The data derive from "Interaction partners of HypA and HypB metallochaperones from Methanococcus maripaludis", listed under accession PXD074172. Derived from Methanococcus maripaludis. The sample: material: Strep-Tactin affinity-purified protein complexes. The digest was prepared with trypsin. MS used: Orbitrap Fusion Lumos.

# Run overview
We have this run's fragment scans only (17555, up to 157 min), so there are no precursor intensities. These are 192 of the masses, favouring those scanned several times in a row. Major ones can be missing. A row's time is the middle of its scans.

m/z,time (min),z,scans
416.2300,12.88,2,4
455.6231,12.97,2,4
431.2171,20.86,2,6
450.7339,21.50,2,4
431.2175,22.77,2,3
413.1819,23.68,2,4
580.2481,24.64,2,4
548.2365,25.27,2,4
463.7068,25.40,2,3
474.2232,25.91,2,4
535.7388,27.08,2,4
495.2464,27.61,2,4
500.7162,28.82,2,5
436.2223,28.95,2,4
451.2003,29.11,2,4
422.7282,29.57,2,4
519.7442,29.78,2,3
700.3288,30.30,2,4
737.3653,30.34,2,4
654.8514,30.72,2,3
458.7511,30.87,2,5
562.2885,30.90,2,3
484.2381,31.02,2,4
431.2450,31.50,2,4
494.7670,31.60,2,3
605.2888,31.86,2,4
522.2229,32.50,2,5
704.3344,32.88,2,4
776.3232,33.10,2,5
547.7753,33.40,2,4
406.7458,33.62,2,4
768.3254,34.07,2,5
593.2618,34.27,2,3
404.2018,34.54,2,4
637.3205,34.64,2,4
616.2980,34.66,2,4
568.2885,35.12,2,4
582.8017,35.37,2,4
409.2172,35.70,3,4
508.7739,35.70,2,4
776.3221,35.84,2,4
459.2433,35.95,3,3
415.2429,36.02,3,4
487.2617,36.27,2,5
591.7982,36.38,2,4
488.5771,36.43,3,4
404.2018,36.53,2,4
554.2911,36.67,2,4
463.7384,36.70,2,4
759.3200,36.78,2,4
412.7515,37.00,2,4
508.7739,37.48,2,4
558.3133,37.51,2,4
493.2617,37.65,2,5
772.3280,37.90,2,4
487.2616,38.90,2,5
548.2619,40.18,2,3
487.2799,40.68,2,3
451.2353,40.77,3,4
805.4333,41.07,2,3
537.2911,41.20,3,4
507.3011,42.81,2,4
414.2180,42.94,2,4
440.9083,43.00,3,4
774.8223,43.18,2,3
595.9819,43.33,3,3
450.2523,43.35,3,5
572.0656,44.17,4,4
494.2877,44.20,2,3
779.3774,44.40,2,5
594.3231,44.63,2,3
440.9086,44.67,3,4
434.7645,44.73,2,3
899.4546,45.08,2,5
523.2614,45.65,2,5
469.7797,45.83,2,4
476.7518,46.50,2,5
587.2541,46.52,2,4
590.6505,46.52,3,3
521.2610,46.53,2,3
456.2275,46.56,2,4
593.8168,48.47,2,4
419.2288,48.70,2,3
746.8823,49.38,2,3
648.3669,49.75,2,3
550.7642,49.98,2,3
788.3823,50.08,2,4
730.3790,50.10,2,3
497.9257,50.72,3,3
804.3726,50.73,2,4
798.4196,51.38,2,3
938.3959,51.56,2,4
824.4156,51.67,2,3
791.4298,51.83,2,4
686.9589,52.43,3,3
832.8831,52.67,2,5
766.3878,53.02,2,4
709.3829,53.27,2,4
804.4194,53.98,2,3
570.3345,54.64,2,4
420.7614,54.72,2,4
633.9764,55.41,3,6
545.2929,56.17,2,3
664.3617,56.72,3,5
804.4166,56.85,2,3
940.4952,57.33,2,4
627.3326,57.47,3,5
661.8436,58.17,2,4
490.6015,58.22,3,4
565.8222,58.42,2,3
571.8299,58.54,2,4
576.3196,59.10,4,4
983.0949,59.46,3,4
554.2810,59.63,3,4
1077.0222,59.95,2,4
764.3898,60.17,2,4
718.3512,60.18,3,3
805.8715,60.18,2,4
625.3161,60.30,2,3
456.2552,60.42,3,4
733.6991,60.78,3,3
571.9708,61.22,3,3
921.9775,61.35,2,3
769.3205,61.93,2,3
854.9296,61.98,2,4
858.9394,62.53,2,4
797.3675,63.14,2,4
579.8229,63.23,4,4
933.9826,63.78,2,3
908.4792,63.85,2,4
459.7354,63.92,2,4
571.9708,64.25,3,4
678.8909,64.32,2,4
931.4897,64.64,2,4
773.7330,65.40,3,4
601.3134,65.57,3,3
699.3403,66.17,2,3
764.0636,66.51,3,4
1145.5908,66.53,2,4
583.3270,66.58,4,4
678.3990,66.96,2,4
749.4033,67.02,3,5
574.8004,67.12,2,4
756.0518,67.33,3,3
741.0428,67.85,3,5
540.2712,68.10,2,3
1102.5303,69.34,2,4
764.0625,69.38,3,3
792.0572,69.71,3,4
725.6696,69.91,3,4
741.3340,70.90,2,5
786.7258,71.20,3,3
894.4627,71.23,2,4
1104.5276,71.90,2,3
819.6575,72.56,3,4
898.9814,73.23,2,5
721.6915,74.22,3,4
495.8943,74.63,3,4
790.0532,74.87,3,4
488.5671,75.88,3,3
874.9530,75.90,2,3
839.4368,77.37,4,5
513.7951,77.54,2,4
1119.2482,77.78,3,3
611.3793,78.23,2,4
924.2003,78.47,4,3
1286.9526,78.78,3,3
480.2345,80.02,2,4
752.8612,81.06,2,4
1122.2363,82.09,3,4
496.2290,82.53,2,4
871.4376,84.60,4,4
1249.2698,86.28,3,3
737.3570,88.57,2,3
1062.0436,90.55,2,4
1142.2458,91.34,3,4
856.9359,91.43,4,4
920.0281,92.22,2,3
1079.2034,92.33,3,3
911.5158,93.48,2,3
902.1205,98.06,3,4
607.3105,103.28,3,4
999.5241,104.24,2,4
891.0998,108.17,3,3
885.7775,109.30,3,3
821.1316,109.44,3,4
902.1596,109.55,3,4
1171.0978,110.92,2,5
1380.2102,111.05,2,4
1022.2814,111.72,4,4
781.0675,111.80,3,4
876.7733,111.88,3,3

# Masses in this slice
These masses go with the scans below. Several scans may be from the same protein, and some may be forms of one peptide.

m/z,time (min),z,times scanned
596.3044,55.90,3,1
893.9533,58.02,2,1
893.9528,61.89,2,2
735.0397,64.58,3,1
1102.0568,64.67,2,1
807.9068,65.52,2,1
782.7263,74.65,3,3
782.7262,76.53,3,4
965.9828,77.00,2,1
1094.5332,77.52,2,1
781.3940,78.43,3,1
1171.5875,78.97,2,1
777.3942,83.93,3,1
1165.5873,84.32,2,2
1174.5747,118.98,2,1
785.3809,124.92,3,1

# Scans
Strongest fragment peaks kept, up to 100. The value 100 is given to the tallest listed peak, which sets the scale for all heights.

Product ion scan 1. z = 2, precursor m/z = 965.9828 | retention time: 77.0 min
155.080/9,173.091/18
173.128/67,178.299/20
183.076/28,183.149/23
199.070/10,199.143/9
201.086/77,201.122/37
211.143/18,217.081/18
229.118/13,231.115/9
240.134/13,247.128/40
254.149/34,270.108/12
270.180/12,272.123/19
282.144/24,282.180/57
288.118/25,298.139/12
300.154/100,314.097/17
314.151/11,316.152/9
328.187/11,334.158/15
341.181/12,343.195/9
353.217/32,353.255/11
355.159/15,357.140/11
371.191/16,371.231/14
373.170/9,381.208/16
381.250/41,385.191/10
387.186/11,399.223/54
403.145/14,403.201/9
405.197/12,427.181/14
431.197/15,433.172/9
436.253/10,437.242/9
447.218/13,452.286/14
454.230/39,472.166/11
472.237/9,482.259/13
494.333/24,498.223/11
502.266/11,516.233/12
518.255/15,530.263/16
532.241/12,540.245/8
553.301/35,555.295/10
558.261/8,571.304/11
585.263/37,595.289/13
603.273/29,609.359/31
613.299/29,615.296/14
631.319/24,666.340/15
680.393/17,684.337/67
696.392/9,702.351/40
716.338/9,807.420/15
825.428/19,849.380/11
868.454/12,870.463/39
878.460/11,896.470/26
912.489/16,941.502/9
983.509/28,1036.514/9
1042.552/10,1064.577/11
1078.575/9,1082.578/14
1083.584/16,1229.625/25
Peptide: EAVVMTAPIAVLDSEASLD [secure]
Protein: S-layer protein (slp, Q6M088)
Identified fragments:
* 173.09 = a(2)
* 183.08 = b(2)-H2O
* 201.09 = b(2)
* 229.12 = y(2)-H2O
* 247.13 = y(2)
* 270.11 = SEA-H2O internal
* 270.18 = AVV internal
* 282.14 = b(3)-H2O
* 282.18 = API internal
* 288.12 = SEA internal
* 300.15 = b(3)
* 316.15 = y(3)-H2O
* 328.19 = VLD internal
* 334.16 = y(3)
* 353.22 = APIA internal
* 371.23 = a(4)
* 381.21 = b(4)-H2O
* 381.25 = PIAV internal
* 387.19 = y(4)-H2O
* 399.22 = b(4)
* 403.15 = DSEA internal
* 403.20 = VMTA internal
* 405.20 = y(4)
* 494.33 = PIAVL internal
* 502.27 = a(5)
* 516.23 = y(5)-H2O
* 530.26 = b(5)
* 609.36 = PIAVLD internal
* 613.30 = b(6)-H2O
* 684.34 = b(7)-H2O
* 702.35 = b(7)
* 849.38 = y(8)
* 912.49 = b(9)
* 983.51 = b(10)
* 1064.58 = b(11)-H2O
* 1082.58 = b(11)
* 1083.58 = b(11) 13C
* 1229.63 = y(12)

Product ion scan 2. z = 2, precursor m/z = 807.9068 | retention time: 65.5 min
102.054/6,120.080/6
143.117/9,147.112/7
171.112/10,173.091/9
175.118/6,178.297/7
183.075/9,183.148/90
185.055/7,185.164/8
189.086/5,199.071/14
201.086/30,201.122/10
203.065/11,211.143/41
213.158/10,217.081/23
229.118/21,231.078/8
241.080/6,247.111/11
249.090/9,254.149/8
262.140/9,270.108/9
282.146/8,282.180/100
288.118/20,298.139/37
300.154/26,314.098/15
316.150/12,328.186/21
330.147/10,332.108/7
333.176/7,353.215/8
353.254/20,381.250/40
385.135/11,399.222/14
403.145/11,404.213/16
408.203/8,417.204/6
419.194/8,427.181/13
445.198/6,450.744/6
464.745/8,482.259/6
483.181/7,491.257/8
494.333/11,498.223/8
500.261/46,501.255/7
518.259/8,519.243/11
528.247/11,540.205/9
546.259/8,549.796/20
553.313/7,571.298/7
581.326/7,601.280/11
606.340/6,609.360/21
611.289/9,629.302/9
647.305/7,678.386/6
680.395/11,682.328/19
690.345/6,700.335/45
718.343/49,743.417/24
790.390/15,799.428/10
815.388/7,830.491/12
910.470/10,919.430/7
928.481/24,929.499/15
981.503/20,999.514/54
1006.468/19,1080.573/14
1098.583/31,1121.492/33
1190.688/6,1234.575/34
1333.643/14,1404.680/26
Peptide: PIAVLDSEASLDAADK [probable]
Protein: S-layer protein (slp, Q6M088)
Identified fragments:
* 102.05 = immonium E
* 147.11 = y(1)
* 183.15 = a(2)
* 211.14 = b(2)
* 262.14 = y(2)
* 270.11 = SEA-H2O internal
* 282.18 = b(3)
* 288.12 = SEA internal
* 300.15 = LDA internal
* 314.10 = DSE-H2O internal
* 316.15 = y(3)-NH3
* 328.19 = VLD internal
* 332.11 = DSE internal
* 333.18 = y(3)
* 353.25 = a(4)
* 381.25 = b(4)
* 399.22 = AVLD internal
* 403.15 = DSEA internal
* 404.21 = y(4)
* 494.33 = b(5)
* 519.24 = y(5)
* 609.36 = b(6)
* 678.39 = b(7)-H2O
* 790.39 = y(8)
* 919.43 = y(9)
* 1006.47 = y(10)
* 1121.49 = y(11)
* 1234.58 = y(12)
* 1333.64 = y(13)
* 1404.68 = y(14)

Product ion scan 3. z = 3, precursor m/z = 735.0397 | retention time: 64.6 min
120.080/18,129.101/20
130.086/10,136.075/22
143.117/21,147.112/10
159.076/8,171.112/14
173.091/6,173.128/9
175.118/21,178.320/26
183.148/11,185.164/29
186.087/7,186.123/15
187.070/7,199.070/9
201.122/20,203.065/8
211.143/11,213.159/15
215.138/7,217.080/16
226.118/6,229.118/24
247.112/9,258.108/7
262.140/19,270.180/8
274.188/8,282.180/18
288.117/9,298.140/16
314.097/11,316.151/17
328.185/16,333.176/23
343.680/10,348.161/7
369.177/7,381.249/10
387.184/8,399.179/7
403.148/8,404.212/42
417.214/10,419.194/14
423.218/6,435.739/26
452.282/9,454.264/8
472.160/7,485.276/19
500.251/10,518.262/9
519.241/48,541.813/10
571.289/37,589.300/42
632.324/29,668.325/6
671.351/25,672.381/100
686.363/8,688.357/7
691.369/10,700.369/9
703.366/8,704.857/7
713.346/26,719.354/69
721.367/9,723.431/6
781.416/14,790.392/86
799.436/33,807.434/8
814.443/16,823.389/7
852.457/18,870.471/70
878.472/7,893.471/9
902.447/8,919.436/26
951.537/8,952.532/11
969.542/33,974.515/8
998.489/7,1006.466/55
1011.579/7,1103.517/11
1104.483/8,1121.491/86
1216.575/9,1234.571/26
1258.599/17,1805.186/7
Against scan 2, the neutral mass is about 588.30 Da heavier. Shared peaks include scan 2's y(3), y(4), y(5), y(8), y(9), y(10), y(11) and y(12). Moved by the same mass: scan 2's b(2) to 799.44 (b(8) here), b(3) to 870.47 (b(9) here), b(4) to 969.54 (b(10) here).
Peptide: AVVM(ox)TAPIAVLDSEASLDAADK [secure]
Protein: S-layer protein (slp, Q6M088)
Identified fragments:
* 129.10 = y(1)-H2O
* 130.09 = y(1)-NH3
* 143.12 = a(2)
* 147.11 = y(1)
* 159.08 = AS internal
* 171.11 = b(2)
* 173.09 = TA internal
* 173.13 = SL-CO internal
* 183.15 = PI-CO internal
* 185.16 = VL-CO internal
* 187.07 = DA internal
* 199.07 = SE-H2O internal
* 201.12 = SL internal
* 203.07 = DS internal
* 211.14 = PI internal
* 213.16 = VL internal
* 217.08 = SE internal
* 229.12 = LD internal
* 247.11 = VM(ox) internal
* 258.11 = DAA internal
* 262.14 = y(2)
* 270.18 = b(3)
* 282.18 = API internal
* 288.12 = SEA internal
* 316.15 = y(3)-NH3
* 328.19 = VLD internal
* 333.18 = y(3)
* 381.25 = PIAV internal
* 387.18 = y(4)-NH3
* 403.15 = DSEA internal
* 404.21 = y(4)
* 417.21 = b(4)
* 419.19 = VM(ox)TA internal
* 454.26 = b(5)-CH4SO
* 500.25 = b(5)-H2O
* 518.26 = b(5)
* 519.24 = y(5)
* 571.29 = b(6)-H2O
* 589.30 = b(6)
* 632.32 = y(6)
* 719.35 = y(7)
* 781.42 = b(8)-H2O
* 790.39 = y(8)
* 799.44 = b(8)
* 852.46 = b(9)-H2O
* 870.47 = b(9)
* 919.44 = y(9)
* 951.54 = b(10)-H2O
* 969.54 = b(10)
* 1006.47 = y(10)
* 1121.49 = y(11)
* 1216.58 = y(12)-H2O
* 1234.57 = y(12)

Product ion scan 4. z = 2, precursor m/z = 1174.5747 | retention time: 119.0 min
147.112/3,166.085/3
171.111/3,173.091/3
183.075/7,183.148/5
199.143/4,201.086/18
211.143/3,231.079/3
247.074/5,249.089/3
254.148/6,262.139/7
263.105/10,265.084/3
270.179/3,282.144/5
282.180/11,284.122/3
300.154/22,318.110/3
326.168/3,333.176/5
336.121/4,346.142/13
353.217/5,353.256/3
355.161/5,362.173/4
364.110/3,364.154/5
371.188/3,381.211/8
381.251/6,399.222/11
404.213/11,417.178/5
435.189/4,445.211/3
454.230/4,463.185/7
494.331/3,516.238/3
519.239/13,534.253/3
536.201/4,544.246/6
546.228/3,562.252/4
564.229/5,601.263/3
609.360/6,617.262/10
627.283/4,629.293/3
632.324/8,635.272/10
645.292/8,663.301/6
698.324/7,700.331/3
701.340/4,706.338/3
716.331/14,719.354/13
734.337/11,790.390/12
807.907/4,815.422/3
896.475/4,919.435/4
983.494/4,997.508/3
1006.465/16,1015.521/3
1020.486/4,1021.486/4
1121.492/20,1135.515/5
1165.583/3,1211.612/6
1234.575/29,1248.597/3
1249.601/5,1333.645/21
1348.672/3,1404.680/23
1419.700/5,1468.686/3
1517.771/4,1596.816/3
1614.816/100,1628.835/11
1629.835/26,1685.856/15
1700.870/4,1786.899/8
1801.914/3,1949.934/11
Compared with scan 1, the neutral mass is about 417.18 Da heavier. Recurring here: that scan's b(2), b(3) and b(4).
Peptide: EAVVM(diox)TAPIAVLDSEASLDAADK [probable]
Protein: S-layer protein (slp, Q6M088)
Identified fragments:
* 147.11 = y(1)
* 171.11 = AV internal
* 173.09 = a(2)
* 183.08 = b(2)-H2O
* 183.15 = PI-CO internal
* 199.14 = VV internal
* 201.09 = b(2)
* 211.14 = PI internal
* 247.07 = M(diox)T-H2O internal
* 262.14 = y(2)
* 263.11 = VM(diox) internal
* 265.08 = M(diox)T internal
* 270.18 = AVV internal
* 282.14 = b(3)-H2O
* 282.18 = API internal
* 300.15 = b(3)
* 318.11 = M(diox)TA-H2O internal
* 333.18 = y(3)
* 336.12 = M(diox)TA internal
* 346.14 = VM(diox)T-H2O internal
* 353.22 = APIA internal
* 362.17 = VVM(diox) internal
* 364.15 = VM(diox)T internal
* 371.19 = LDAA internal
* 381.21 = b(4)-H2O
* 381.25 = PIAV internal
* 399.22 = b(4)
* 404.21 = y(4)
* 435.19 = VM(diox)TA internal
* 494.33 = PIAVL internal
* 519.24 = y(5)
* 544.25 = b(5)-H2O
* 562.25 = b(5)
* 609.36 = PIAVLD internal
* 632.32 = y(6)
* 645.29 = b(6)-H2O
* 663.30 = b(6)
* 701.34 = y(7)-H2O
* 706.34 = a(7)
* 716.33 = b(7)-H2O
* 719.35 = y(7)
* 734.34 = b(7)
* 790.39 = y(8)
* 807.91 = y(16)^2
* 919.44 = y(9)
* 997.51 = b(10)-H2O
* 1006.47 = y(10)
* 1121.49 = y(11)
* 1234.58 = y(12)
* 1333.65 = y(13)
* 1404.68 = y(14)
* 1517.77 = y(15)
* 1596.82 = y(16)-H2O
* 1614.82 = y(16)
* 1685.86 = y(17)
* 1786.90 = y(18)
* 1949.93 = y(19)

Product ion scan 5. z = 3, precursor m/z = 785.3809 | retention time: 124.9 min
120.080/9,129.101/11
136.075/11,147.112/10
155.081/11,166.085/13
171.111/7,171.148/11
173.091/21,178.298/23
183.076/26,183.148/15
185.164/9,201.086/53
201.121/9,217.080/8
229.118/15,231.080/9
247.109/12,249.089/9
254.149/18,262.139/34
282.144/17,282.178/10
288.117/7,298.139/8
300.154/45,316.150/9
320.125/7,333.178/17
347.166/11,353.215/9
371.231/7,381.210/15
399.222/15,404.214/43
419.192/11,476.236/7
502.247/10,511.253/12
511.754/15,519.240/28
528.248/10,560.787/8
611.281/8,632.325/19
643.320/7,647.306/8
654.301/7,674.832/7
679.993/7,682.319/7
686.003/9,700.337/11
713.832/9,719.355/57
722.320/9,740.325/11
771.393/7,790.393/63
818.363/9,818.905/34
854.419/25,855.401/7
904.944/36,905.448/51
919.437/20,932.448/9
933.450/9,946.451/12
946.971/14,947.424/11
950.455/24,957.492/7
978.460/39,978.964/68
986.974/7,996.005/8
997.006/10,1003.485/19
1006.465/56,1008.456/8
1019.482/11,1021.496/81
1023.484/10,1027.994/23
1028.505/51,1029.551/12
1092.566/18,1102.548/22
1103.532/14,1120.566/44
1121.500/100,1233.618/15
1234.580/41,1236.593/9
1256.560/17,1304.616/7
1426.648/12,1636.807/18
Peptide: unidentified

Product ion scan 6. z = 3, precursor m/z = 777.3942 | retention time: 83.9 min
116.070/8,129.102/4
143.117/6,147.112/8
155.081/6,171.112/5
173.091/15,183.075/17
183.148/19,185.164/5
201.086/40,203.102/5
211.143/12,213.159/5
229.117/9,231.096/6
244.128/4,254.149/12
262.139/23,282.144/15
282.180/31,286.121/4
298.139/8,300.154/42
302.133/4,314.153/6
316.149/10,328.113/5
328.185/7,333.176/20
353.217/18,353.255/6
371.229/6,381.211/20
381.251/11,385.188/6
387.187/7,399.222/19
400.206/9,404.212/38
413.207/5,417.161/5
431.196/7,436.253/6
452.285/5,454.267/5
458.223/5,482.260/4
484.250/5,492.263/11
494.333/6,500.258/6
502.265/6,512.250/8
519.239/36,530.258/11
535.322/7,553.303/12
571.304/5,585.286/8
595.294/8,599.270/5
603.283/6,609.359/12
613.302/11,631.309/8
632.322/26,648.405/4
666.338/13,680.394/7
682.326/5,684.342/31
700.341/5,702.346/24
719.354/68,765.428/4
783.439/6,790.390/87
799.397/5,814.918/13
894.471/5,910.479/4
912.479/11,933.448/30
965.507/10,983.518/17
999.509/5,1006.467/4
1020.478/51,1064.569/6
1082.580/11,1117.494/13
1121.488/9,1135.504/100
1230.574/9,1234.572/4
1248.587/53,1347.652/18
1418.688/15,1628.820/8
Compared with scan 4, the neutral mass is about 17.97 Da lighter. Recurring here: that scan's y(1), y(2), y(3), y(4), y(5), y(6), y(7) and y(8).
Peptide: EAVVMTAPIAVLDSE(me)ASLDAADK [probable]
Protein: S-layer protein (slp, Q6M088)
Identified fragments:
* 129.10 = y(1)-H2O
* 143.12 = AV-CO internal
* 147.11 = y(1)
* 171.11 = AV internal
* 173.09 = a(2)
* 183.08 = b(2)-H2O
* 183.15 = PI-CO internal
* 185.16 = VL-CO internal
* 201.09 = b(2)
* 203.10 = SE(me)-CO internal
* 211.14 = PI internal
* 213.16 = VL internal
* 229.12 = LD internal
* 231.10 = SE(me) internal
* 244.13 = y(2)-H2O
* 262.14 = y(2)
* 282.14 = b(3)-H2O
* 282.18 = API internal
* 300.15 = b(3)
* 302.13 = SE(me)A internal
* 316.15 = y(3)-NH3
* 328.19 = VLD internal
* 333.18 = y(3)
* 353.22 = APIA internal
* 371.23 = a(4)
* 381.21 = b(4)-H2O
* 387.19 = y(4)-NH3
* 399.22 = b(4)
* 404.21 = y(4)
* 417.16 = DSE(me)A internal
* 458.22 = y(9)-H2O^2
* 494.33 = PIAVL internal
* 502.27 = a(5)
* 512.25 = b(5)-H2O
* 519.24 = y(5)
* 530.26 = b(5)
* 609.36 = PIAVLD internal
* 613.30 = b(6)-H2O
* 631.31 = b(6)
* 632.32 = y(6)
* 702.35 = b(7)
* 719.35 = y(7)
* 790.39 = y(8)
* 799.40 = b(8)
* 814.92 = y(16)^2
* 894.47 = b(9)-H2O
* 912.48 = b(9)
* 933.45 = y(9)
* 965.51 = b(10)-H2O
* 983.52 = b(10)
* 1020.48 = y(10)
* 1064.57 = b(11)-H2O
* 1082.58 = b(11)
* 1117.49 = y(11)-H2O
* 1135.50 = y(11)
* 1230.57 = y(12)-H2O
* 1248.59 = y(12)
* 1347.65 = y(13)
* 1418.69 = y(14)
* 1628.82 = y(16)

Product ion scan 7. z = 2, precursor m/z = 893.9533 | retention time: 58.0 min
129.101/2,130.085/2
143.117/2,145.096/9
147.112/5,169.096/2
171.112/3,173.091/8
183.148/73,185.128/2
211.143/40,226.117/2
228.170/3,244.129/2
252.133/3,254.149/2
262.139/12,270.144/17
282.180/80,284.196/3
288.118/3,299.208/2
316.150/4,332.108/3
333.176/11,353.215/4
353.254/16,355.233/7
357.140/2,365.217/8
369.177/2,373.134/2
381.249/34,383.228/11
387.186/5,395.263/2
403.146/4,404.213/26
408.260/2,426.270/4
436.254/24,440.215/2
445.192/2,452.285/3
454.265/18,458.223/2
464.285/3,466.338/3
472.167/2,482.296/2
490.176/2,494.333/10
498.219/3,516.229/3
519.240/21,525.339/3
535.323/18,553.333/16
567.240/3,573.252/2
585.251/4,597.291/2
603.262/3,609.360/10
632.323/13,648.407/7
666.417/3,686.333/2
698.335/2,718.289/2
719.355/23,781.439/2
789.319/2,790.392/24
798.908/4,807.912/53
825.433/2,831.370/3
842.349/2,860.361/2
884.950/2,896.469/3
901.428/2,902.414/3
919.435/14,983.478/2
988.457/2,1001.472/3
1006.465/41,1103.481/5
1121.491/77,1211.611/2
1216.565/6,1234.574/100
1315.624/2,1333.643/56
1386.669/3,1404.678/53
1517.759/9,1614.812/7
Relative to scan 2, this peptide measures about 172.09 Da heavier. Shared peaks include that scan's y(5), y(8), y(9), y(10), y(11), y(12), y(13) and y(14). Shifted by that mass: that scan's b(2) to 383.23 (b(4) here), b(3) to 454.27 (b(5) here), b(4) to 553.33 (b(6) here), b(5) to 666.42 (b(7) here), b(6) to 781.44 (b(8) here).
Peptide: TAPIAVLDSEASLDAADK [secure]
Protein: S-layer protein (slp, Q6M088)
Identified fragments:
* 129.10 = y(1)-H2O
* 130.09 = y(1)-NH3
* 143.12 = AV-CO internal
* 145.10 = a(2)
* 147.11 = y(1)
* 169.10 = AP internal
* 171.11 = AV internal
* 173.09 = b(2)
* 183.15 = PI-CO internal
* 185.13 = IA internal
* 211.14 = PI internal
* 244.13 = y(2)-H2O
* 252.13 = b(3)-H2O
* 262.14 = y(2)
* 270.14 = b(3)
* 282.18 = API internal
* 284.20 = IAV internal
* 288.12 = SEA internal
* 316.15 = y(3)-NH3
* 332.11 = DSE internal
* 333.18 = y(3)
* 353.22 = APIA internal
* 355.23 = a(4)
* 365.22 = b(4)-H2O
* 373.13 = DAAD internal
* 381.25 = PIAV internal
* 383.23 = b(4)
* 387.19 = y(4)-NH3
* 403.15 = DSEA internal
* 404.21 = y(4)
* 426.27 = a(5)
* 436.25 = b(5)-H2O
* 445.19 = LDSE internal
* 454.27 = b(5)
* 494.33 = PIAVL internal
* 519.24 = y(5)
* 525.34 = a(6)
* 535.32 = b(6)-H2O
* 553.33 = b(6)
* 609.36 = PIAVLD internal
* 632.32 = y(6)
* 648.41 = b(7)-H2O
* 666.42 = b(7)
* 719.36 = y(7)
* 781.44 = b(8)
* 790.39 = y(8)
* 798.91 = y(16)-H2O^2
* 807.91 = y(16)^2
* 884.95 = prec-H2O^2
* 901.43 = y(9)-H2O
* 902.41 = y(9)-NH3
* 919.44 = y(9)
* 988.46 = y(10)-H2O
* 1006.47 = y(10)
* 1103.48 = y(11)-H2O
* 1121.49 = y(11)
* 1216.57 = y(12)-H2O
* 1234.57 = y(12)
* 1315.62 = y(13)-H2O
* 1333.64 = y(13)
* 1386.67 = y(14)-H2O
* 1404.68 = y(14)
* 1517.76 = y(15)
* 1614.81 = y(16)

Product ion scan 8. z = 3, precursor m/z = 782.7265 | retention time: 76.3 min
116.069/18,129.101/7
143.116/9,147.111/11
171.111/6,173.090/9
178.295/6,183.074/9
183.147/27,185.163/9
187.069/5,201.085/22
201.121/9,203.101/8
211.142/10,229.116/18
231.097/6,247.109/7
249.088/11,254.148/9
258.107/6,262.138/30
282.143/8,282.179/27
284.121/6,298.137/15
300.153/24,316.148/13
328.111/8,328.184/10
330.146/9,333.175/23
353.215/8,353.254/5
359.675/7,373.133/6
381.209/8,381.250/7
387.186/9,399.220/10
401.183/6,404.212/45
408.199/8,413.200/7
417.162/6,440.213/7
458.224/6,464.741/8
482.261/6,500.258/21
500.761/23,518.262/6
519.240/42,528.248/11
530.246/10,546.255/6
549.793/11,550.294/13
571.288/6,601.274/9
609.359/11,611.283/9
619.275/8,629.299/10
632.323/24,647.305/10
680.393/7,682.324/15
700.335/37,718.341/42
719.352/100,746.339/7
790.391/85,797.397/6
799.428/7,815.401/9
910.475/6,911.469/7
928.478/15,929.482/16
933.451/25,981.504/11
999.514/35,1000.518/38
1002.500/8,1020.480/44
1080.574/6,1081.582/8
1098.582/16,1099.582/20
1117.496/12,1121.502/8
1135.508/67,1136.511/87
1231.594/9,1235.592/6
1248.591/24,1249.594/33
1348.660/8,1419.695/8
Compared with scan 6, this peptide measures about 16.00 Da heavier. The peaks in common include that scan's y(5), y(6), y(7), y(8), y(9), y(10), y(11) and y(12). Moved by the same mass: scan 6's b(5) to 546.26, b(6) to 647.31, b(7) to 718.34, b(8) to 815.40, b(9) to 928.48.
Peptide: EAVVM(ox)TAPIAVLDSE(me)ASLDAADK [probable]
Protein: S-layer protein (slp, Q6M088)
Identified fragments:
* 129.10 = y(1)-H2O
* 143.12 = AV-CO internal
* 147.11 = y(1)
* 171.11 = AV internal
* 173.09 = a(2)
* 183.07 = b(2)-H2O
* 183.15 = PI-CO internal
* 187.07 = DA internal
* 201.09 = b(2)
* 201.12 = SL internal
* 203.10 = SE(me)-CO internal
* 211.14 = PI internal
* 229.12 = LD internal
* 231.10 = SE(me) internal
* 247.11 = VM(ox) internal
* 249.09 = M(ox)T internal
* 258.11 = DAA internal
* 262.14 = y(2)
* 282.14 = b(3)-H2O
* 282.18 = API internal
* 300.15 = b(3)
* 316.15 = y(3)-NH3
* 328.18 = VLD internal
* 333.18 = y(3)
* 353.22 = APIA internal
* 373.13 = DAAD internal
* 381.21 = b(4)-H2O
* 381.25 = PIAV internal
* 387.19 = y(4)-NH3
* 399.22 = b(4)
* 404.21 = y(4)
* 417.16 = DSE(me)A internal
* 458.22 = y(9)-H2O^2
* 482.26 = b(5)-CH4SO
* 518.26 = a(5)
* 519.24 = y(5)
* 528.25 = b(5)-H2O
* 546.26 = b(5)
* 609.36 = PIAVLD internal
* 629.30 = b(6)-H2O
* 632.32 = y(6)
* 647.31 = b(6)
* 700.34 = b(7)-H2O
* 718.34 = b(7)
* 719.35 = y(7)
* 790.39 = y(8)
* 815.40 = b(8)
* 910.48 = b(9)-H2O
* 928.48 = b(9)
* 929.48 = b(9) 13C
* 933.45 = y(9)
* 981.50 = b(10)-H2O
* 999.51 = b(10)
* 1000.52 = b(10) 13C
* 1020.48 = y(10)
* 1080.57 = b(11)-H2O
* 1081.58 = b(11)-H2O 13C
* 1098.58 = b(11)
* 1099.58 = b(11) 13C
* 1117.50 = y(11)-H2O
* 1135.51 = y(11)
* 1136.51 = y(11) 13C
* 1248.59 = y(12)
* 1249.59 = y(12) 13C

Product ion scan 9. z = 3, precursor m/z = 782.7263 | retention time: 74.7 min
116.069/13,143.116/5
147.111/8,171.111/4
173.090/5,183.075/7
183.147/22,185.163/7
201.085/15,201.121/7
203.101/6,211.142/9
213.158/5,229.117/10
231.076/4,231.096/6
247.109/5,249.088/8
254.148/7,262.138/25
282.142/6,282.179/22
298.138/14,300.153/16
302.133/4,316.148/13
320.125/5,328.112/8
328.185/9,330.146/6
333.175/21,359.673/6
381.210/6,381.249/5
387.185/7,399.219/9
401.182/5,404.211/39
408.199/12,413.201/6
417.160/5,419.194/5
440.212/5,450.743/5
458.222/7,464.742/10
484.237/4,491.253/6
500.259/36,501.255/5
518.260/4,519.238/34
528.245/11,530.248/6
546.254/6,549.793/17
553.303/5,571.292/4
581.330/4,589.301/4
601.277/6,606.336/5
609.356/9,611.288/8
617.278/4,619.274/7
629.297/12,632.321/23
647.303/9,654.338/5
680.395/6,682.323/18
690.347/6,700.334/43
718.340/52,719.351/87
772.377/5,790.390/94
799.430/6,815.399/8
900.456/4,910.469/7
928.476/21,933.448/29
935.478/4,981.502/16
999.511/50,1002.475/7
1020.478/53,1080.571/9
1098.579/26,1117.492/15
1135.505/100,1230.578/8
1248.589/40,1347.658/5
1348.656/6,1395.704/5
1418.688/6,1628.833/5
The same precursor as scan 8, but 2 min earlier. The peaks in common include scan 8's y(5), y(6), y(7), y(8), y(9), y(10), y(11) and y(12).
Peptide: EAVVM(ox)TAPIAVLDSE(me)ASLDAADK [probable]
Protein: S-layer protein (slp, Q6M088)
Identified fragments:
* 143.12 = AV-CO internal
* 147.11 = y(1)
* 171.11 = AV internal
* 173.09 = a(2)
* 183.08 = b(2)-H2O
* 183.15 = PI-CO internal
* 185.16 = VL-CO internal
* 201.09 = b(2)
* 201.12 = SL internal
* 203.10 = SE(me)-CO internal
* 211.14 = PI internal
* 213.16 = VL internal
* 229.12 = LD internal
* 231.08 = M(ox)T-H2O internal
* 231.10 = SE(me) internal
* 247.11 = VM(ox) internal
* 249.09 = M(ox)T internal
* 262.14 = y(2)
* 282.14 = b(3)-H2O
* 282.18 = API internal
* 300.15 = b(3)
* 302.13 = SE(me)A internal
* 316.15 = y(3)-NH3
* 320.13 = M(ox)TA internal
* 328.19 = VLD internal
* 333.18 = y(3)
* 381.21 = b(4)-H2O
* 381.25 = PIAV internal
* 387.19 = y(4)-NH3
* 399.22 = b(4)
* 404.21 = y(4)
* 417.16 = DSE(me)A internal
* 419.19 = VM(ox)TA internal
* 458.22 = y(9)-H2O^2
* 518.26 = a(5)
* 519.24 = y(5)
* 528.25 = b(5)-H2O
* 546.25 = b(5)
* 609.36 = PIAVLD internal
* 629.30 = b(6)-H2O
* 632.32 = y(6)
* 647.30 = b(6)
* 654.34 = b(7)-CH4SO
* 690.35 = a(7)
* 700.33 = b(7)-H2O
* 718.34 = b(7)
* 719.35 = y(7)
* 772.38 = y(8)-H2O
* 790.39 = y(8)
* 815.40 = b(8)
* 910.47 = b(9)-H2O
* 928.48 = b(9)
* 933.45 = y(9)
* 981.50 = b(10)-H2O
* 999.51 = b(10)
* 1002.48 = y(10)-H2O
* 1020.48 = y(10)
* 1080.57 = b(11)-H2O
* 1098.58 = b(11)
* 1117.49 = y(11)-H2O
* 1135.51 = y(11)
* 1230.58 = y(12)-H2O
* 1248.59 = y(12)
* 1347.66 = y(13)
* 1348.66 = y(13) 13C
* 1395.70 = b(14)-H2O
* 1418.69 = y(14)
* 1628.83 = y(16)

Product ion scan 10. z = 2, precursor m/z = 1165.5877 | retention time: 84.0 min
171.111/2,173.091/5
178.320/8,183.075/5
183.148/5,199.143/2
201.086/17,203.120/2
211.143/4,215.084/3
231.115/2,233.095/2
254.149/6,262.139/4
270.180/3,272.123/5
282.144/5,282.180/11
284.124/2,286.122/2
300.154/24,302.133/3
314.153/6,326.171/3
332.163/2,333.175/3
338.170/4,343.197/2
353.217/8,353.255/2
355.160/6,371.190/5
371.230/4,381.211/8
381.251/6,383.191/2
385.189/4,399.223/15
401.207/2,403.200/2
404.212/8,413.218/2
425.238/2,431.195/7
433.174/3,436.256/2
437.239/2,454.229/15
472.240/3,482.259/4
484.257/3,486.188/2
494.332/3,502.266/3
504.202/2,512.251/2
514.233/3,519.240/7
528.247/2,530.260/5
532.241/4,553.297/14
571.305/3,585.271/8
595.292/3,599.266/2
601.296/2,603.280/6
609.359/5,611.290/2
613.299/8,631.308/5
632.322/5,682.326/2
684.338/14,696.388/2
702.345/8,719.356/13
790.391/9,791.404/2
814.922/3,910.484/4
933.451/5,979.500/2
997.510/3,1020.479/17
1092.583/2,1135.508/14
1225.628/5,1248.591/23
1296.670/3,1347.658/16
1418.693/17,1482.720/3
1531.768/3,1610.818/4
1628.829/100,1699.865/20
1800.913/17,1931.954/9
Same neutral mass as scan 6, in a different charge state and at about the same time. Recurring here: that scan's y(9), y(10), y(11), y(12), y(13), y(14), y(16) and y(16)^2.
Peptide: EAVVMTAPIAVLDSE(me)ASLDAADK [probable]
Protein: S-layer protein (slp, Q6M088)
Identified fragments:
* 171.11 = AV internal
* 173.09 = a(2)
* 183.08 = b(2)-H2O
* 183.15 = PI-CO internal
* 199.14 = VV internal
* 201.09 = b(2)
* 203.12 = VM-CO internal
* 211.14 = PI internal
* 215.08 = MT-H2O internal
* 231.12 = VM internal
* 233.10 = MT internal
* 262.14 = y(2)
* 270.18 = AVV internal
* 282.14 = b(3)-H2O
* 282.18 = API internal
* 284.12 = SE(me)A-H2O internal
* 300.15 = b(3)
* 302.13 = SE(me)A internal
* 314.15 = VMT-H2O internal
* 332.16 = VMT internal
* 333.18 = y(3)
* 353.22 = APIA internal
* 371.19 = LDAA internal
* 371.23 = a(4)
* 381.21 = b(4)-H2O
* 381.25 = PIAV internal
* 399.22 = b(4)
* 403.20 = VMTA internal
* 404.21 = y(4)
* 494.33 = PIAVL internal
* 502.27 = a(5)
* 512.25 = b(5)-H2O
* 519.24 = y(5)
* 530.26 = b(5)
* 609.36 = PIAVLD internal
* 613.30 = b(6)-H2O
* 631.31 = b(6)
* 632.32 = y(6)
* 684.34 = b(7)-H2O
* 702.35 = b(7)
* 719.36 = y(7)
* 790.39 = y(8)
* 814.92 = y(16)^2
* 933.45 = y(9)
* 1020.48 = y(10)
* 1135.51 = y(11)
* 1248.59 = y(12)
* 1347.66 = y(13)
* 1418.69 = y(14)
* 1531.77 = y(15)
* 1610.82 = y(16)-H2O
* 1628.83 = y(16)
* 1699.87 = y(17)
* 1800.91 = y(18)
* 1931.95 = y(19)

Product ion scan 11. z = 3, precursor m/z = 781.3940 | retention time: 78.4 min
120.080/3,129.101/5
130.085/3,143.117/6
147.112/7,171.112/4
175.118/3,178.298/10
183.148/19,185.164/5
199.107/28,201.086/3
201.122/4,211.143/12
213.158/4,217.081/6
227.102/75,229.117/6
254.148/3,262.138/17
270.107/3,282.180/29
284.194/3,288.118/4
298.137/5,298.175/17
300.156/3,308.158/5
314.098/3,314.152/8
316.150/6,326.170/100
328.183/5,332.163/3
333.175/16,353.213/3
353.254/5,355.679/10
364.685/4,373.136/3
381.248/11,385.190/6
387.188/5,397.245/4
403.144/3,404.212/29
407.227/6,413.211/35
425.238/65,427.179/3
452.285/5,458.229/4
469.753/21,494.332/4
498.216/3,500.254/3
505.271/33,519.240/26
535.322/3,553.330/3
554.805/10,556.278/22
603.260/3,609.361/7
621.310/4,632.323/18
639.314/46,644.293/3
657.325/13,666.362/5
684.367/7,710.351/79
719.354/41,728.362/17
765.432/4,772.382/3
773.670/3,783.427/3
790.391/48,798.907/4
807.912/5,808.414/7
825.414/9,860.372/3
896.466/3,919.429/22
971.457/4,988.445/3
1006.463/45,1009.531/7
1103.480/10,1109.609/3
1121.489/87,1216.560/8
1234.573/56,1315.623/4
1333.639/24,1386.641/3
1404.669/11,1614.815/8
Against scan 4, the neutral mass is about 5.97 Da lighter. Recurring here: that scan's y(9), y(10), y(11), y(12), y(13), y(14), y(16) and y(16)^2. Moved by the same mass: that scan's b(5) to 556.28, b(6) to 657.33, b(7) to 728.36.
Peptide: (+26)-EAVVMTAPIAVLDSEASLDAADK [probable]
Protein: S-layer protein (slp, Q6M088)
Identified fragments:
* 129.10 = y(1)-H2O
* 130.09 = y(1)-NH3
* 143.12 = AV-CO internal
* 147.11 = y(1)
* 171.11 = AV internal
* 183.15 = PI-CO internal
* 185.16 = VL-CO internal
* 199.11 = a(2)
* 201.09 = EA internal
* 201.12 = SL internal
* 211.14 = PI internal
* 213.16 = VL internal
* 217.08 = SE internal
* 227.10 = b(2)
* 229.12 = LD internal
* 262.14 = y(2)
* 270.11 = SEA-H2O internal
* 282.18 = API internal
* 284.19 = IAV internal
* 288.12 = SEA internal
* 298.18 = a(3)
* 300.16 = LDA internal
* 308.16 = b(3)-H2O
* 314.15 = VMT-H2O internal
* 316.15 = y(3)-NH3
* 326.17 = b(3)
* 328.18 = VLD internal
* 332.16 = VMT internal
* 333.18 = y(3)
* 373.14 = DAAD internal
* 381.25 = PIAV internal
* 387.19 = y(4)-NH3
* 397.25 = a(4)
* 403.14 = DSEA internal
* 404.21 = y(4)
* 407.23 = b(4)-H2O
* 425.24 = b(4)
* 494.33 = PIAVL internal
* 519.24 = y(5)
* 556.28 = b(5)
* 609.36 = PIAVLD internal
* 632.32 = y(6)
* 639.31 = b(6)-H2O
* 657.33 = b(6)
* 710.35 = b(7)-H2O
* 719.35 = y(7)
* 728.36 = b(7)
* 772.38 = y(8)-H2O
* 790.39 = y(8)
* 798.91 = y(16)-H2O^2
* 807.91 = y(16)^2
* 808.41 = y(16)^2 13C
* 825.41 = b(8)
* 919.43 = y(9)
* 988.45 = y(10)-H2O
* 1006.46 = y(10)
* 1009.53 = b(10)
* 1103.48 = y(11)-H2O
* 1121.49 = y(11)
* 1216.56 = y(12)-H2O
* 1234.57 = y(12)
* 1315.62 = y(13)-H2O
* 1333.64 = y(13)
* 1404.67 = y(14)
* 1614.82 = y(16)

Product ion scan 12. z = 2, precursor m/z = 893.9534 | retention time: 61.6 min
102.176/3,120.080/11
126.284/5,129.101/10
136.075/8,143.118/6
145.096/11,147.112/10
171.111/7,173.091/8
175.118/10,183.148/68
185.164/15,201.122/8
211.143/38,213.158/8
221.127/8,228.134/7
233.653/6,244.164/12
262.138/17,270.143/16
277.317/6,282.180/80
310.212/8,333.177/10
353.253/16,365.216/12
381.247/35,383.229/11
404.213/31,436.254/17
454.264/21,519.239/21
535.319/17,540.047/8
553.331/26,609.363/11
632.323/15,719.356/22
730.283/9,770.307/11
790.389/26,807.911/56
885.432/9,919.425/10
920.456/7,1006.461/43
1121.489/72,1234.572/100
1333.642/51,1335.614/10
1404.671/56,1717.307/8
The same precursor as scan 7, but 4 min later. The peaks in common include scan 7's y(8), y(9), y(10), y(11), y(12), y(13), y(14) and y(16)^2.
Peptide: TAPIAVLDSEASLDAADK [secure]
Protein: S-layer protein (slp, Q6M088)
Identified fragments:
* 129.10 = y(1)-H2O
* 143.12 = AV-CO internal
* 145.10 = a(2)
* 147.11 = y(1)
* 171.11 = AV internal
* 173.09 = b(2)
* 183.15 = PI-CO internal
* 185.16 = VL-CO internal
* 201.12 = SL internal
* 211.14 = PI internal
* 213.16 = VL internal
* 262.14 = y(2)
* 270.14 = b(3)
* 282.18 = API internal
* 333.18 = y(3)
* 365.22 = b(4)-H2O
* 381.25 = PIAV internal
* 383.23 = b(4)
* 404.21 = y(4)
* 436.25 = b(5)-H2O
* 454.26 = b(5)
* 519.24 = y(5)
* 535.32 = b(6)-H2O
* 553.33 = b(6)
* 632.32 = y(6)
* 719.36 = y(7)
* 790.39 = y(8)
* 807.91 = y(16)^2
* 885.43 = prec-NH3^2
* 919.43 = y(9)
* 1006.46 = y(10)
* 1121.49 = y(11)
* 1234.57 = y(12)
* 1333.64 = y(13)
* 1404.67 = y(14)

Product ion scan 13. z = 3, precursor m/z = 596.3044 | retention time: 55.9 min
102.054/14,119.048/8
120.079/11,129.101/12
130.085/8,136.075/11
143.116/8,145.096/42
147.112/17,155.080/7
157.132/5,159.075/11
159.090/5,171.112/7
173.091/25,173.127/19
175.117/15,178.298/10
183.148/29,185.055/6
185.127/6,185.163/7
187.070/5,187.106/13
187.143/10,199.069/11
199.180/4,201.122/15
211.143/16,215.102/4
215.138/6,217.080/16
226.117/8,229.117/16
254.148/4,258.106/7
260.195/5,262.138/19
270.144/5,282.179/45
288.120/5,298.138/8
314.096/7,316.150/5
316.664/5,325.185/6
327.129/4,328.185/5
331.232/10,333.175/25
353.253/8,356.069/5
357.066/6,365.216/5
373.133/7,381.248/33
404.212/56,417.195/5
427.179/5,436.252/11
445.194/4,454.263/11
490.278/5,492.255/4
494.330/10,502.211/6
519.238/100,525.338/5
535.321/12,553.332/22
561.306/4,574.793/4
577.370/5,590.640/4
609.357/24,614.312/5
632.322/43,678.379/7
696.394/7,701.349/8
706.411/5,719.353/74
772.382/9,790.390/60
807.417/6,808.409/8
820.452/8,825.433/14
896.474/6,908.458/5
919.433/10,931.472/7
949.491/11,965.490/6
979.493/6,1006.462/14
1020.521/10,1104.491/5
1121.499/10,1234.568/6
The same neutral mass as scan 7, at another charge, but 2 min earlier. The peaks in common include scan 7's y(5), y(6), y(7), y(8), y(9), y(10), y(11) and y(12).
Peptide: TAPIAVLDSEASLDAADK [secure]
Protein: S-layer protein (slp, Q6M088)
Identified fragments:
* 102.05 = immonium E
* 129.10 = y(1)-H2O
* 130.09 = y(1)-NH3
* 143.12 = AV-CO internal
* 145.10 = a(2)
* 147.11 = y(1)
* 155.08 = b(2)-H2O
* 157.13 = IA-CO internal
* 159.08 = AS internal
* 171.11 = AV internal
* 173.09 = b(2)
* 173.13 = SL-CO internal
* 183.15 = PI-CO internal
* 185.13 = IA internal
* 187.07 = DA internal
* 199.07 = SE-H2O internal
* 201.12 = SL internal
* 211.14 = PI internal
* 217.08 = SE internal
* 229.12 = LD internal
* 258.11 = DAA internal
* 262.14 = y(2)
* 270.14 = b(3)
* 282.18 = API internal
* 288.12 = SEA internal
* 316.15 = y(3)-NH3
* 316.66 = y(6)^2
* 328.19 = VLD internal
* 333.18 = y(3)
* 365.22 = b(4)-H2O
* 373.13 = DAAD internal
* 381.25 = PIAV internal
* 404.21 = y(4)
* 436.25 = b(5)-H2O
* 445.19 = LDSE internal
* 454.26 = b(5)
* 494.33 = PIAVL internal
* 502.21 = y(5)-NH3
* 519.24 = y(5)
* 525.34 = a(6)
* 535.32 = b(6)-H2O
* 553.33 = b(6)
* 609.36 = PIAVLD internal
* 614.31 = y(6)-H2O
* 632.32 = y(6)
* 701.35 = y(7)-H2O
* 719.35 = y(7)
* 772.38 = y(8)-H2O
* 790.39 = y(8)
* 919.43 = y(9)
* 1006.46 = y(10)
* 1121.50 = y(11)
* 1234.57 = y(12)

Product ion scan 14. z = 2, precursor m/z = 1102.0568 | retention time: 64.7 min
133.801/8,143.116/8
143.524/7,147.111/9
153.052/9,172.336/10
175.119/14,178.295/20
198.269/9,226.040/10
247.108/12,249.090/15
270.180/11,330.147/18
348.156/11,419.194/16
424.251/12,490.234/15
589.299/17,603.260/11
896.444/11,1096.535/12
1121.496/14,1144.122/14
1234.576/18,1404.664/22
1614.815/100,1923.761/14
The same neutral mass as scan 3, at another charge and at about the same time. Recurring here: that scan's b(3), b(6), y(1), y(11) and y(12).
Peptide: AVVM(ox)TAPIAVLDSEASLDAADK [probable]
Protein: S-layer protein (slp, Q6M088)
Identified fragments:
* 143.12 = a(2)
* 147.11 = y(1)
* 247.11 = VM(ox) internal
* 249.09 = M(ox)T internal
* 270.18 = b(3)
* 330.15 = VM(ox)T-H2O internal
* 348.16 = VM(ox)T internal
* 419.19 = VM(ox)TA internal
* 589.30 = b(6)
* 1121.50 = y(11)
* 1234.58 = y(12)
* 1614.82 = y(16)

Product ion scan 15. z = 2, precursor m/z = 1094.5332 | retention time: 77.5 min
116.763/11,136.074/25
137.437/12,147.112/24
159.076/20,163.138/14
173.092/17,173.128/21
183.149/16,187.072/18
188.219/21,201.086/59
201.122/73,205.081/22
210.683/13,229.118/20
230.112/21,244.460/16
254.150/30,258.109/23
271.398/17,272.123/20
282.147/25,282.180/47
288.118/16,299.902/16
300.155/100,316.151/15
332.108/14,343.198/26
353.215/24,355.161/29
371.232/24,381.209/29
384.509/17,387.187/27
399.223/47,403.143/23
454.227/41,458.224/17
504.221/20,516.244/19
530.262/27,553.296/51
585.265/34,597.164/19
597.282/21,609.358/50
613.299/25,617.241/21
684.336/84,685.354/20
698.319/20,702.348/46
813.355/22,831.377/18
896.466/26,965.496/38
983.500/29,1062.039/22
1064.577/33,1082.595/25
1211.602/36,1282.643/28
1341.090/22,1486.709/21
Compared with scan 1, the neutral mass is about 257.10 Da heavier. The peaks in common include that scan's b(2), b(3), b(4), b(5), b(7) and b(11). Moved by the same mass: that scan's y(2) to 504.22 (y(5) here), y(12) to 1486.71 (y(15) here).
Peptide: EAVVMTAPIAVLDSEASLDAAD [probable]
Protein: S-layer protein (slp, Q6M088)
Identified fragments:
* 173.09 = a(2)
* 187.07 = y(2)-H2O
* 201.09 = b(2)
* 205.08 = y(2)
* 258.11 = y(3)-H2O
* 282.15 = b(3)-H2O
* 282.18 = API internal
* 288.12 = SEA internal
* 300.16 = b(3)
* 316.15 = LDS internal
* 332.11 = DSE internal
* 353.22 = APIA internal
* 381.21 = b(4)-H2O
* 387.19 = ASLD internal
* 399.22 = b(4)
* 403.14 = DSEA internal
* 504.22 = y(5)
* 530.26 = b(5)
* 609.36 = PIAVLD internal
* 613.30 = b(6)-H2O
* 684.34 = b(7)-H2O
* 702.35 = b(7)
* 965.50 = b(10)-H2O
* 1064.58 = b(11)-H2O
* 1082.60 = b(11)
* 1486.71 = y(15)

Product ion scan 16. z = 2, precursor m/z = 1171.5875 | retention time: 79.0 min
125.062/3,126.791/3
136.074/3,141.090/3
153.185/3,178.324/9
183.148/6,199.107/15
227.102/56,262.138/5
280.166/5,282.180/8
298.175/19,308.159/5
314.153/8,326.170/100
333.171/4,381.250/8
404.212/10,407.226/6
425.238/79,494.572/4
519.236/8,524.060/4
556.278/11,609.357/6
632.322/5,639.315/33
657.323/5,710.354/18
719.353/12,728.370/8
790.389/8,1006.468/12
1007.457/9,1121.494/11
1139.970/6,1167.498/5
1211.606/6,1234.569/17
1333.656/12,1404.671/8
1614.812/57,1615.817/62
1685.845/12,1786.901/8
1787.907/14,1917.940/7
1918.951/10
The same neutral mass as scan 11, at another charge. Shared peaks include scan 11's y(7), y(8), y(10), y(11), y(12), y(13), y(14) and y(16).
Peptide: (+26)-EAVVMTAPIAVLDSEASLDAADK [probable]
Protein: S-layer protein (slp, Q6M088)
Identified fragments:
* 199.11 = a(2)
* 227.10 = b(2)
* 262.14 = y(2)
* 282.18 = API internal
* 298.18 = a(3)
* 308.16 = b(3)-H2O
* 326.17 = b(3)
* 333.17 = y(3)
* 381.25 = PIAV internal
* 404.21 = y(4)
* 407.23 = b(4)-H2O
* 425.24 = b(4)
* 519.24 = y(5)
* 556.28 = b(5)
* 609.36 = PIAVLD internal
* 632.32 = y(6)
* 639.32 = b(6)-H2O
* 657.32 = b(6)
* 710.35 = b(7)-H2O
* 719.35 = y(7)
* 728.37 = b(7)
* 790.39 = y(8)
* 1006.47 = y(10)
* 1121.49 = y(11)
* 1234.57 = y(12)
* 1333.66 = y(13)
* 1404.67 = y(14)
* 1614.81 = y(16)
* 1615.82 = y(16) 13C
* 1685.85 = y(17)
* 1786.90 = y(18)
* 1787.91 = y(18) 13C
* 1917.94 = y(19)
* 1918.95 = y(19) 13C

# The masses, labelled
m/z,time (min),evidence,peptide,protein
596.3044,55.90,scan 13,TAPIAVLDSEASLDAADK,slp
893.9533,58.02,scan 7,TAPIAVLDSEASLDAADK,slp
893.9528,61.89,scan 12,TAPIAVLDSEASLDAADK,slp
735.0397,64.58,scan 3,AVVM(ox)TAPIAVLDSEASLDAADK,slp
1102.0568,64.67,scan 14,AVVM(ox)TAPIAVLDSEASLDAADK,slp
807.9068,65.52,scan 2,PIAVLDSEASLDAADK,slp
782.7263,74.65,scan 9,EAVVM(ox)TAPIAVLDSE(me)ASLDAADK,slp
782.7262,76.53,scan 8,EAVVM(ox)TAPIAVLDSE(me)ASLDAADK,slp
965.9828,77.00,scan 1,EAVVMTAPIAVLDSEASLD,slp
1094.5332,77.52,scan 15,EAVVMTAPIAVLDSEASLDAAD,slp
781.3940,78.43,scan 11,(+26)-EAVVMTAPIAVLDSEASLDAADK,slp
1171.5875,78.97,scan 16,(+26)-EAVVMTAPIAVLDSEASLDAADK,slp
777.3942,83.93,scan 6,EAVVMTAPIAVLDSE(me)ASLDAADK,slp
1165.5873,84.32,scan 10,EAVVMTAPIAVLDSE(me)ASLDAADK,slp
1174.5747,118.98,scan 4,EAVVM(diox)TAPIAVLDSEASLDAADK,slp
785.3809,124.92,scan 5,unknown,-

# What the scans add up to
- Scans 1, 2, 3, 4, 6, 7, 8, 9, 10, 11, 12, 13, 14, 15 and 16: 6 peptides of S-layer protein (slp, Q6M088). These scans cover residues 486-508 of its 575 residues.